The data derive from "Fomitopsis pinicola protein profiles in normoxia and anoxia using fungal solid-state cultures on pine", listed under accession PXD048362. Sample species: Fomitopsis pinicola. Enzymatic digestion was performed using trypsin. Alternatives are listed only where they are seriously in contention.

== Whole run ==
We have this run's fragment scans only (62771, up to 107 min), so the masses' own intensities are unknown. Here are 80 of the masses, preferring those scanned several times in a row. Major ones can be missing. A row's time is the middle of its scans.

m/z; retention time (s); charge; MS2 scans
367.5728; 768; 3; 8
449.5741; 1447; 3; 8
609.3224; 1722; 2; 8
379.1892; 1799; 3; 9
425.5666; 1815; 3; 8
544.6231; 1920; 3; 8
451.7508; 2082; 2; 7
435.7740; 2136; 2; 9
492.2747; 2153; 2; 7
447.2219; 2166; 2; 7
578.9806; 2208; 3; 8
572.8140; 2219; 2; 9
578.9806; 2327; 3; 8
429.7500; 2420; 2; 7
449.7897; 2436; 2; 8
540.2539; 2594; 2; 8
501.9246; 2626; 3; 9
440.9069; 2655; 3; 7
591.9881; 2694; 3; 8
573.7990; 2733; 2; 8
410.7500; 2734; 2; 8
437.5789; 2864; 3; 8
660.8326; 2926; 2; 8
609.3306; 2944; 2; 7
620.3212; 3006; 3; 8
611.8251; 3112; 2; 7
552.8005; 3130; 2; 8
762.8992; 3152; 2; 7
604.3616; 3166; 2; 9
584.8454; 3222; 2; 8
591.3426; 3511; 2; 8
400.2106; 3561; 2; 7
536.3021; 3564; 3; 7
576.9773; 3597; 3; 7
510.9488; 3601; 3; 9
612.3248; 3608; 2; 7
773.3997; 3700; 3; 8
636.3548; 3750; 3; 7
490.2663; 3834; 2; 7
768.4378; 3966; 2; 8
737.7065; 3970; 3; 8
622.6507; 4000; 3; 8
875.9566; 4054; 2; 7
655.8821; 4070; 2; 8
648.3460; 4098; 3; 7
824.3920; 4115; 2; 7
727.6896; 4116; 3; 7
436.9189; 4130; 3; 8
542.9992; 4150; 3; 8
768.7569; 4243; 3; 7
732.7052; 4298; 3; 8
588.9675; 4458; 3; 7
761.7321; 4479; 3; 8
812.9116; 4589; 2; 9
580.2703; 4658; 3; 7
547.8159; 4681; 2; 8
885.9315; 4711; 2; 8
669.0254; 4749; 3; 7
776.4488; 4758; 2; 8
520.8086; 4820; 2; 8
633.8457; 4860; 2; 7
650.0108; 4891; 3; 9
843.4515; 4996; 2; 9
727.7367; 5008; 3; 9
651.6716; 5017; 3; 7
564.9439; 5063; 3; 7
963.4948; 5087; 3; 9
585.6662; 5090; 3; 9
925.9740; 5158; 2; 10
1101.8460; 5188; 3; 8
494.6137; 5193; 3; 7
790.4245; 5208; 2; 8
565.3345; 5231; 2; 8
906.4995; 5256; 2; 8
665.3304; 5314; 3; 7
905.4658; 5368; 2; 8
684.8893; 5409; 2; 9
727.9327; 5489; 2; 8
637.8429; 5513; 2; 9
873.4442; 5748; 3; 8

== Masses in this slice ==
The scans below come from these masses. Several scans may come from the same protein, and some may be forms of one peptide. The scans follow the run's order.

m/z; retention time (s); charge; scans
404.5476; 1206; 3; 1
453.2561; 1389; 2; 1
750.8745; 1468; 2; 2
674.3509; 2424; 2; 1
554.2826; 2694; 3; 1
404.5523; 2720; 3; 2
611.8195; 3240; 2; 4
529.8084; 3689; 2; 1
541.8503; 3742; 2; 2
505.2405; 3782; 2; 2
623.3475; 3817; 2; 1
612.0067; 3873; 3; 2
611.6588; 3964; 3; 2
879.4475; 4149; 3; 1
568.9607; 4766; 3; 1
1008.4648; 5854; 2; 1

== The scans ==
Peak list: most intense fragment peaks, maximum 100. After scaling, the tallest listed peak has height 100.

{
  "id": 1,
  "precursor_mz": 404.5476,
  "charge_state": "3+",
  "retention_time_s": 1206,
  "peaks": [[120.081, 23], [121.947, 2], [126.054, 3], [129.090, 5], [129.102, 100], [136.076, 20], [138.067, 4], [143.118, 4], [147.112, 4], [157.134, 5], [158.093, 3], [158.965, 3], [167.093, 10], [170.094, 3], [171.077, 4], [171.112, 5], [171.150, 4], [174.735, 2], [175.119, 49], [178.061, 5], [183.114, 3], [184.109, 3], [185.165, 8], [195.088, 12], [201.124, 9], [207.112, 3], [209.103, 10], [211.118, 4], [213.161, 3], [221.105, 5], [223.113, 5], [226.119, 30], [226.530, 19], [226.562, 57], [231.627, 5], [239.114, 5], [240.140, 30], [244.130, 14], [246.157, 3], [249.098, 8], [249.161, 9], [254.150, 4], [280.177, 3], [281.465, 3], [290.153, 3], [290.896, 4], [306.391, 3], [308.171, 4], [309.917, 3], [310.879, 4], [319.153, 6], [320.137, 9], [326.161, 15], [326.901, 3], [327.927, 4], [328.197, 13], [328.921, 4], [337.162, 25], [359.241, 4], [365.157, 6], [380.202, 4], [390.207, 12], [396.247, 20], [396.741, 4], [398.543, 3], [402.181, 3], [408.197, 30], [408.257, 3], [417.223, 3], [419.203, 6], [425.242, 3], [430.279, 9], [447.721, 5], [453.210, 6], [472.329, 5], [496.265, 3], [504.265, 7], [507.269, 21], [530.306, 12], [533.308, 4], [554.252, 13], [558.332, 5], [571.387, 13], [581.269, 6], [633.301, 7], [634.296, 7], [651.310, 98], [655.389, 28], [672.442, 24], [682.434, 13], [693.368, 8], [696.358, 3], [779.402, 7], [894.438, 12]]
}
Leading candidate: QSFGHPQALAR
Confidence in the match: 90%
Competing matches: none in contention
Fragment assignments: 120.081 (F immonium) | 158.093 (y_1-17) | 175.119 (y_1) | 246.157 (y_2) | 328.197 (y_6(2+)) | 359.241 (y_3) | 398.543 (precursor-18(3+)) | 402.181 (b_4-18) | 425.242 (y_8(2+)) | 430.279 (y_4) | 558.332 (y_5) | 655.389 (y_6)

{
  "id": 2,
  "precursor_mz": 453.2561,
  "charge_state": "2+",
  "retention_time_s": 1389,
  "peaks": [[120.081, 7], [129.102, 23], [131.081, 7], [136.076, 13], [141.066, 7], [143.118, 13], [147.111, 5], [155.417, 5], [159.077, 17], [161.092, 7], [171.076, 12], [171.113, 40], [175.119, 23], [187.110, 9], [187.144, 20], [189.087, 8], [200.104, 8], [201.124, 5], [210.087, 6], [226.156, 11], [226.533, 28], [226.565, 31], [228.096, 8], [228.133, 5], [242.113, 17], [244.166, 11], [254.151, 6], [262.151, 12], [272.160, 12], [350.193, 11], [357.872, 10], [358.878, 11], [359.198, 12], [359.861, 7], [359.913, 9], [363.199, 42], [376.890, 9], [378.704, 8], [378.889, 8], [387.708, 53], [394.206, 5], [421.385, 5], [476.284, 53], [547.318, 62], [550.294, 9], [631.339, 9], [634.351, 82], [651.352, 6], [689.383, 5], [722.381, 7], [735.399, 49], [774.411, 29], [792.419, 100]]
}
Leading candidate: LGTSALTSR
Confidence in the match: 99%
Competing matches: none in contention
Fragment assignments: 131.081 (internal-GT-28) | 141.066 (internal-GT-18) | 143.118 (a_2) | 159.077 (internal-GT) | 161.092 (internal-TS-28) | 171.076 (internal-TS-18) | 171.113 (b_2) | 175.119 (y_1) | 189.087 (internal-TS) | 244.166 (a_3) | 254.151 (b_3-18) | 262.151 (y_2) | 272.160 (b_3) | 363.199 (y_3) | 387.708 (y_8-18(2+)) | 476.284 (y_4) | 547.318 (y_5) | 634.351 (y_6) | 735.399 (y_7) | 774.411 (y_8-18) | 792.419 (y_8)

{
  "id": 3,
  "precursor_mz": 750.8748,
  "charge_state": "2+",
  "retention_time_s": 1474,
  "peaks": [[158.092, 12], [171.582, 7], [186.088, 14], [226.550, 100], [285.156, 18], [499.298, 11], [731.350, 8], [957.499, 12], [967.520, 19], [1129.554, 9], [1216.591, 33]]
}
Leading candidate: NAVSGDASAQTPGGIR
Confidence in the match: 90%
Competing matches: none in contention
Fragment assignments: 158.092 (a_2) | 186.088 (b_2) | 285.156 (b_3) | 499.298 (y_5) | 957.499 (y_10) | 1129.554 (y_12) | 1216.591 (y_13)

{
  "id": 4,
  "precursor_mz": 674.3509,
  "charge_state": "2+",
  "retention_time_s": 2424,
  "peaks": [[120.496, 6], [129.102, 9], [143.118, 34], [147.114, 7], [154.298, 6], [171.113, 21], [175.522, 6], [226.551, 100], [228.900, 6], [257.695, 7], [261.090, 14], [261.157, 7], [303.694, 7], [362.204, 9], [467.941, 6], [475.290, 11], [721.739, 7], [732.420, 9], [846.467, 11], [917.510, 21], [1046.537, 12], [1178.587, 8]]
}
Leading candidate: AVMEANGSILTNK
Confidence in the match: 99%
Competing matches: none in contention
Fragment assignments: 129.102 (y_1-18) | 143.118 (a_2) | 147.114 (y_1) | 171.113 (b_2) | 261.090 (internal-ME) | 261.157 (y_2) | 362.204 (y_3) | 475.290 (y_4) | 732.420 (y_7) | 846.467 (y_8) | 917.510 (y_9) | 1046.537 (y_10)

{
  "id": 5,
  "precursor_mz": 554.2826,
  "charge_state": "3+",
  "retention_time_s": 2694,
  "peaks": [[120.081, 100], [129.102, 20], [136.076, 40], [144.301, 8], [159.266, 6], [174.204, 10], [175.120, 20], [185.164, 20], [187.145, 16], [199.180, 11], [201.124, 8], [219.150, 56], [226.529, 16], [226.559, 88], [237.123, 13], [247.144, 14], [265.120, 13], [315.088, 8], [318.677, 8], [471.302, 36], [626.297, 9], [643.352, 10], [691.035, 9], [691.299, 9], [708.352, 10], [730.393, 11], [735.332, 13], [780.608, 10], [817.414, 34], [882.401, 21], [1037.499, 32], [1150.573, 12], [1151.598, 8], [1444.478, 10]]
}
Leading candidate: FVYTIGYSSGDPAKR
Confidence in the match: 99%
Competing matches: none in contention
Fragment assignments: 120.081 (F immonium) | 136.076 (Y immonium) | 175.120 (y_1) | 219.150 (a_2) | 237.123 (internal-YT-28) | 247.144 (b_2) | 265.120 (internal-YT) | 471.302 (y_4) | 643.352 (y_6) | 817.414 (y_8) | 1037.499 (y_10) | 1150.573 (y_11)

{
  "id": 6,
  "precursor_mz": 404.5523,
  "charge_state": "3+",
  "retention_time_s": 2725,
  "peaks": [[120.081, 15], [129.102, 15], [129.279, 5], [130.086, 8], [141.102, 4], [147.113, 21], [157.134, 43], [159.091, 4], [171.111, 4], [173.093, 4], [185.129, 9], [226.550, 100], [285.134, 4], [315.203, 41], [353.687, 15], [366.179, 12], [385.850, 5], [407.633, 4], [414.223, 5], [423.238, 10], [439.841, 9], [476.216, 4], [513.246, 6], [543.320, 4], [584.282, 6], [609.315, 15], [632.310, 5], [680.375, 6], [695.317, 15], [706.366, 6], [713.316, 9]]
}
Leading candidate: ALEAFHLDPAK
Confidence in the match: 99%
Competing matches: none in contention
Fragment assignments: 120.081 (F immonium) | 129.102 (y_1-18) | 130.086 (y_1-17) | 147.113 (y_1) | 157.134 (a_2) | 185.129 (b_2) | 315.203 (y_3) | 366.179 (internal-HLD) | 414.223 (y_7(2+)) | 513.246 (internal-FHLD) | 543.320 (y_5) | 680.375 (y_6)

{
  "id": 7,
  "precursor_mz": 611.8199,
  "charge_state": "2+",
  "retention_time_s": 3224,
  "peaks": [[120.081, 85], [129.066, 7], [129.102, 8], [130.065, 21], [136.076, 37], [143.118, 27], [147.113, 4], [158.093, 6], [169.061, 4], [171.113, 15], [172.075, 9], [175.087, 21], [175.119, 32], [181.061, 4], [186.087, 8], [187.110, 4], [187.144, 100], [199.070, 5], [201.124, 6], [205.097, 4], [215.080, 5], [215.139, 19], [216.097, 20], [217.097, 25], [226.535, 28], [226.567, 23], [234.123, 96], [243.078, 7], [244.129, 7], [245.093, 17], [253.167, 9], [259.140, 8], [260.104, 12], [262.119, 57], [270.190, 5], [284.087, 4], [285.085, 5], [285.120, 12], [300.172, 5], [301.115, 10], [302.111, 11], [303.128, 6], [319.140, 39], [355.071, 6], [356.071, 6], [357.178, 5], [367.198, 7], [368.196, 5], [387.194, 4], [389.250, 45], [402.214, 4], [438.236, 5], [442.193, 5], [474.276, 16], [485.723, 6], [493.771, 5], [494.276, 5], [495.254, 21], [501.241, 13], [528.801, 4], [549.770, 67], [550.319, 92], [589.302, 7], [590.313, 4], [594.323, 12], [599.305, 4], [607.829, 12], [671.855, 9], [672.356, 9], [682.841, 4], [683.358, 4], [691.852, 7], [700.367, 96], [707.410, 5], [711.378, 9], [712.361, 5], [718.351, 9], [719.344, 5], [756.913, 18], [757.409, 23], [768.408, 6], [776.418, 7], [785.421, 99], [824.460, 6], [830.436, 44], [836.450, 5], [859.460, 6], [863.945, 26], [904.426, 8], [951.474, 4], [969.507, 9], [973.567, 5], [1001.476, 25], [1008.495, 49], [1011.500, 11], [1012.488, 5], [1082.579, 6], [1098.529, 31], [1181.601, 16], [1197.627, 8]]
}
Leading candidate: TLGDELVGAGYK
Confidence in the match: 99%
Competing matches: none in contention
Fragment assignments: 129.102 (y_1-18) | 136.076 (Y immonium) | 147.113 (y_1) | 187.144 (a_2) | 215.139 (b_2) | 367.198 (y_3) | 387.194 (b_4) | 438.236 (y_4) | 495.254 (y_5) | 594.323 (y_6) | 707.410 (y_7) | 836.450 (y_8) | 951.474 (y_9) | 1008.495 (y_10)
Likely co-fragmented peptide: TNSVGLYPPWEDGGRGK/3 at m/z 611.64, with 216.097 (b_2) | 303.128 (b_3) | 474.276 (y_5) | 589.302 (y_6) | 718.351 (y_7) | 904.426 (y_8) | 1001.476 (y_9) | 1098.529 (y_10)

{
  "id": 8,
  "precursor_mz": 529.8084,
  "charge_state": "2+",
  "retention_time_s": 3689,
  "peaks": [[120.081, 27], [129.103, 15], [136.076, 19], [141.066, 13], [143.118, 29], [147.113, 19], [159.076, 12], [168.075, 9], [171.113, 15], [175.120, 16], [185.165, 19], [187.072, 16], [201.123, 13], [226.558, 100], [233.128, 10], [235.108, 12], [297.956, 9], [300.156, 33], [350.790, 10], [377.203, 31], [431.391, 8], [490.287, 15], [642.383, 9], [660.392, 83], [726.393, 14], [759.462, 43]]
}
Leading candidate: ADIVGIITEK
Confidence in the match: 99%
Competing matches: none in contention
Fragment assignments: 129.103 (y_1-18) | 143.118 (internal-GI-28) | 147.113 (y_1) | 159.076 (a_2) | 171.113 (internal-GI) | 187.072 (b_2) | 300.156 (b_3) | 377.203 (y_3) | 490.287 (y_4) | 642.383 (y_6-18) | 660.392 (y_6) | 759.462 (y_7)

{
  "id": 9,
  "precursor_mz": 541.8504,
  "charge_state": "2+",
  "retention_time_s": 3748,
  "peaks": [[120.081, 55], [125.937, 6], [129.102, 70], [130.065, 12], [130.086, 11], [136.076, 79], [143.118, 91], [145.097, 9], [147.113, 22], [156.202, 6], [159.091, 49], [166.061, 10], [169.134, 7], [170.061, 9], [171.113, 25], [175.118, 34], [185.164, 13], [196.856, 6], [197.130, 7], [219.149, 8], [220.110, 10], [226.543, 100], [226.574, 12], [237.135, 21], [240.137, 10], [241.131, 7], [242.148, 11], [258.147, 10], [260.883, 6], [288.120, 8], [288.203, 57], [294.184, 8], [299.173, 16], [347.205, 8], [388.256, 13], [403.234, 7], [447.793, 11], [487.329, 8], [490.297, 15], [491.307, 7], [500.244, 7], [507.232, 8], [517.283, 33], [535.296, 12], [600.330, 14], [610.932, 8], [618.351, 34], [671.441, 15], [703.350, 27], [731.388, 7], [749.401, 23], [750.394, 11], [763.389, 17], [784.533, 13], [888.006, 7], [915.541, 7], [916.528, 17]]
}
Leading candidate: AVQLALVLQK
Confidence in the match: 99%
Competing matches: none in contention
Fragment assignments: 129.102 (y_1-18) | 130.086 (y_1-17) | 143.118 (a_2) | 147.113 (y_1) | 171.113 (b_2) | 258.147 (y_2-17) | 299.173 (b_3) | 388.256 (y_3) | 487.329 (y_4) | 671.441 (y_6) | 784.533 (y_7)

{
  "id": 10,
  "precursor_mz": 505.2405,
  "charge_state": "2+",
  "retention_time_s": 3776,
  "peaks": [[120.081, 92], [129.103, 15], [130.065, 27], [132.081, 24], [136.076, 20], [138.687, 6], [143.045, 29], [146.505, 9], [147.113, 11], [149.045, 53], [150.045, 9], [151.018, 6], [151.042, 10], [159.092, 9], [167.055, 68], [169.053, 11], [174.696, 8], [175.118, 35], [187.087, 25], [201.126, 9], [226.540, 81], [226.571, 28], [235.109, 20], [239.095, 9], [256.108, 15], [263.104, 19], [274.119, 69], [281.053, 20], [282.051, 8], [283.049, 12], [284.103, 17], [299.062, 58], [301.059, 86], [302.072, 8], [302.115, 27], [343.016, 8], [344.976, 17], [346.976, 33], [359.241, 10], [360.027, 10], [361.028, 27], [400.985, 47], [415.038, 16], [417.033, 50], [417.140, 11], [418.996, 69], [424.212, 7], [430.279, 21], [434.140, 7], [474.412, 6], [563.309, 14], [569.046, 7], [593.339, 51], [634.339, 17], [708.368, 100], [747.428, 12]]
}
Leading candidate: DWDYAALR
Confidence in the match: 99%
Competing matches: none in contention
Fragment assignments: 136.076 (Y immonium) | 159.092 (W immonium) | 175.118 (y_1) | 274.119 (a_2) | 284.103 (b_2-18) | 302.115 (b_2) | 359.241 (y_3) | 417.140 (b_3) | 430.279 (y_4) | 593.339 (y_5) | 708.368 (y_6)

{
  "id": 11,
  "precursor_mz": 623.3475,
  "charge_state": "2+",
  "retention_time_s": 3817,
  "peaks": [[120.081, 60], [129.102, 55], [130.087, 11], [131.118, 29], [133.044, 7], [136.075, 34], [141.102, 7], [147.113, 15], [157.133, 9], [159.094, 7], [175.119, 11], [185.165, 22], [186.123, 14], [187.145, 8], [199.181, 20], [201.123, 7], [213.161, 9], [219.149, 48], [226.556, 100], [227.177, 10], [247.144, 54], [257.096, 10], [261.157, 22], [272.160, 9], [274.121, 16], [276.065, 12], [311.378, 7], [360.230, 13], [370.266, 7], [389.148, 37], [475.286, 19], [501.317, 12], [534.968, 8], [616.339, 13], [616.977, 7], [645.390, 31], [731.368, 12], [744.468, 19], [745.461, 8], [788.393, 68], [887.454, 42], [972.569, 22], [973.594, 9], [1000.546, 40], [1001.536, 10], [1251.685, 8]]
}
Leading candidate: LC[+57.0215]DLVGITINK
Confidence in the match: 99%
Competing matches: none in contention
Fragment assignments: 129.102 (y_1-18) | 130.087 (y_1-17) | 133.044 (C(cam) immonium) | 147.113 (y_1) | 261.157 (y_2) | 274.121 (b_2) | 389.148 (b_3) | 475.286 (y_4) | 645.390 (y_6) | 744.468 (y_7) | 972.569 (y_9)
Likely co-fragmented peptide: FVIVGDDVAVGR/2 at m/z 623.84, with 175.119 (y_1) | 247.144 (b_2) | 360.230 (b_3) | 501.317 (y_5) | 616.339 (y_6) | 731.368 (y_7) | 788.393 (y_8) | 887.454 (y_9) | 1000.546 (y_10)

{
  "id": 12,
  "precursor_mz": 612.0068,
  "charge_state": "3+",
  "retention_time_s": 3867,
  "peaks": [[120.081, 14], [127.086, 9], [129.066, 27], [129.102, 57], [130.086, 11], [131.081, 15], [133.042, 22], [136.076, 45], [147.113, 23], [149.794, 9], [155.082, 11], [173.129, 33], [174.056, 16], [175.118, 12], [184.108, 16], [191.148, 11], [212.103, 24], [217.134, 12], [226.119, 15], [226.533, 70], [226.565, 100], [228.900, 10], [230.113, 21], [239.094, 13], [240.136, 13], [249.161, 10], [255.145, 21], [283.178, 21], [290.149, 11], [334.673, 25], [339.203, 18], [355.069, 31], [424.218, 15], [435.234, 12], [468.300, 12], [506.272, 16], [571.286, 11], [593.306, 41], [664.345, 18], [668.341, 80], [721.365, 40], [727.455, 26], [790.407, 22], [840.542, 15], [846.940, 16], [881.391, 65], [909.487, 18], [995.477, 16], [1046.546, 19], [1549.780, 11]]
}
Leading candidate: IFKPQLIIC[+57.0215]GASAYPR
Confidence in the match: 99%
Competing matches: none in contention
Fragment assignments: 120.081 (F immonium) | 133.042 (C(cam) immonium) | 136.076 (Y immonium) | 175.118 (y_1) | 212.103 (internal-ASA-18) | 230.113 (internal-ASA) | 255.145 (y_2-17) | 339.203 (internal-PQL) | 435.234 (y_3) | 468.300 (b_4-18) | 506.272 (y_4) | 593.306 (y_5) | 664.345 (y_6) | 721.365 (y_7) | 727.455 (b_6) | 840.542 (b_7) | 881.391 (y_8)

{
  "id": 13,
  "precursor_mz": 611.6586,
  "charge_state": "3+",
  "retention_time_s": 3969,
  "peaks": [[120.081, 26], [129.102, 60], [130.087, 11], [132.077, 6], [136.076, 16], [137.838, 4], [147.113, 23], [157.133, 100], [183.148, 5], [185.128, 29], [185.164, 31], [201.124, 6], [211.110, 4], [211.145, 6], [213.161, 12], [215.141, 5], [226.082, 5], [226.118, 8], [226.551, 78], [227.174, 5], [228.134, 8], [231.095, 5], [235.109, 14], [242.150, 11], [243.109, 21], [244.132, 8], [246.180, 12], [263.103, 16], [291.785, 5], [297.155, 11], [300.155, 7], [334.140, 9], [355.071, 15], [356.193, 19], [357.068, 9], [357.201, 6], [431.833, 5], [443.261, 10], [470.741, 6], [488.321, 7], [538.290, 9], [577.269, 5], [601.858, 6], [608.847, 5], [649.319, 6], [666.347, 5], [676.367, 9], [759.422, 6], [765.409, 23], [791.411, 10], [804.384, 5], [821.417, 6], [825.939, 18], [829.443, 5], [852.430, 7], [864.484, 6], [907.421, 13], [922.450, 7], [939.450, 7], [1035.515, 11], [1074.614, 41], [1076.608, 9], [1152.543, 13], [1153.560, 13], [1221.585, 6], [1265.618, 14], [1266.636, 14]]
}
Leading candidate: VLNQILTEMDGMNVKK
Confidence in the match: 90%
Competing matches: none in contention
Fragment assignments: 129.102 (y_1-18) | 130.087 (y_1-17) | 147.113 (y_1) | 185.164 (a_2) | 213.161 (b_2) | 488.321 (y_4) | 791.411 (y_7) | 922.450 (y_8) | 1152.543 (y_10) | 1265.618 (y_11)

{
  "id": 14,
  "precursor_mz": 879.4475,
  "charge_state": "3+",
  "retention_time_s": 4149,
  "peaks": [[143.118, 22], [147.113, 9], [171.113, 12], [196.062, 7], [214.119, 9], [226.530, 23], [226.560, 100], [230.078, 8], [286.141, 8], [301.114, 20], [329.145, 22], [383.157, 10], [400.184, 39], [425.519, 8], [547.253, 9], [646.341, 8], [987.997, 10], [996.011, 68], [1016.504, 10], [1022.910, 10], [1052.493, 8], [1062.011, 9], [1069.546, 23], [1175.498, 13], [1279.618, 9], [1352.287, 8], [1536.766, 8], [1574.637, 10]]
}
Leading candidate: VNDAVFPAC[+57.0215]QGGPHNNTIAGIATALK
Confidence in the match: 60%
Competing matches: none in contention
Fragment assignments: 147.113 (y_1) | 214.119 (b_2) | 286.141 (internal-DAV) | 301.114 (internal-NDA) | 329.145 (b_3) | 383.157 (b_4-17) | 400.184 (b_4) | 996.011 (y_20(2+)) | 1069.546 (y_21(2+))

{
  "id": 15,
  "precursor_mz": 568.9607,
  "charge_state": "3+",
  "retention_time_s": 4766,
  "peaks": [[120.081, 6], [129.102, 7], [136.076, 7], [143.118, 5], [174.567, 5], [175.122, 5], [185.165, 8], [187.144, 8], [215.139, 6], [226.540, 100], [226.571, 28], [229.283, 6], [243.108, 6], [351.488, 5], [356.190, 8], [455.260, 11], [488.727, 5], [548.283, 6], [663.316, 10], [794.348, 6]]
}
Leading candidate: VLNQILTEMDGMNVK
Confidence in the match: 90%
Competing matches: none in contention
Fragment assignments: 129.102 (y_1-18) | 185.165 (a_2) | 455.260 (b_4) | 548.283 (y_5) | 663.316 (y_6) | 794.348 (y_7)

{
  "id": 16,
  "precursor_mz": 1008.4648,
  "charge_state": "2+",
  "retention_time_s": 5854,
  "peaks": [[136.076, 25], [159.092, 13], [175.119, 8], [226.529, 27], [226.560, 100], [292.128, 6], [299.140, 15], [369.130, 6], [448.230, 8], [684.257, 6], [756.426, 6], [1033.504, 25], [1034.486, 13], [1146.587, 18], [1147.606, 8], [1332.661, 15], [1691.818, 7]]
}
Leading candidate: YYGGNEWIDELEVLC[+57.0215]R
Confidence in the match: 90%
Competing matches: none in contention
Fragment assignments: 136.076 (Y immonium) | 159.092 (W immonium) | 175.119 (y_1) | 299.140 (a_2) | 448.230 (y_3) | 684.257 (b_6) | 1033.504 (y_8) | 1146.587 (y_9) | 1332.661 (y_10)

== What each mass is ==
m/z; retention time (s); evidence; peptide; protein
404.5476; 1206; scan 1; QSFGHPQALAR; CoA-transferase family III (S8F4B2)
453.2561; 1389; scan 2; LGTSALTSR; Serine hydroxymethyltransferase (S8FG54)
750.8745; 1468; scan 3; NAVSGDASAQTPGGIR; Serine hydroxymethyltransferase (S8FG54)
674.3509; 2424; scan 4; AVMEANGSILTNK; Serine hydroxymethyltransferase (S8FG54)
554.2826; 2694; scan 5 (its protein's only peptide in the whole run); FVYTIGYSSGDPAKR; Membrane-associated proteins in eicosanoid and glutathione metabolism (S8E9B1) (rests on one peptide)
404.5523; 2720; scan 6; ALEAFHLDPAK; Serine hydroxymethyltransferase (S8FG54)
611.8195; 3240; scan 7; TLGDELVGAGYK; Serine hydroxymethyltransferase (S8FG54)
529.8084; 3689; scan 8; ADIVGIITEK; CoA-transferase family III (S8F4B2)
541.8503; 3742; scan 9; AVQLALVLQK; Serine hydroxymethyltransferase (S8FG54)
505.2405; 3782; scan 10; DWDYAALR; Serine hydroxymethyltransferase (S8FG54)
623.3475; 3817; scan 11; LC[+57.0215]DLVGITINK; Serine hydroxymethyltransferase (S8FG54)
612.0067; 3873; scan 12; IFKPQLIIC[+57.0215]GASAYPR; Serine hydroxymethyltransferase (S8FG54)
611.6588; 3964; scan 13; VLNQILTEMDGMNVKK; Valosin-containing protein (A0A165QCI0)
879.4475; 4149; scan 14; VNDAVFPAC[+57.0215]QGGPHNNTIAGIATALK (uncertain); Serine hydroxymethyltransferase (S8FG54), if the peptide is right
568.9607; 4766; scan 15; VLNQILTEMDGMNVK; Valosin-containing protein (A0A165QCI0)
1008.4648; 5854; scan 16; YYGGNEWIDELEVLC[+57.0215]R; Serine hydroxymethyltransferase (S8FG54)

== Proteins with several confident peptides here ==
- Scans 1 and 8: 2 peptides of CoA-transferase family III (FOMPIDRAFT_1038142, S8F4B2, Fomitopsis schrenkii). These scans cover residues 298-307 and 335-345 of its 409 residues.
- Scans 2, 3, 4, 6, 7, 9, 10, 11, 12 and 16: 10 peptides of Serine hydroxymethyltransferase (FOMPIDRAFT_1166487, S8FG54, Fomitopsis schrenkii). These scans cover residues 49-61, 71-86, 89-99, 181-204, 317-328, 356-391 and 408-417 of its 478 residues. Scan 14 may belong here too.
- Scans 13 and 15: 2 peptides of Valosin-containing protein (DAEQUDRAFT_710498, A0A165QCI0, Daedalea quercina). These scans cover residues 611-626 of its 823 residues.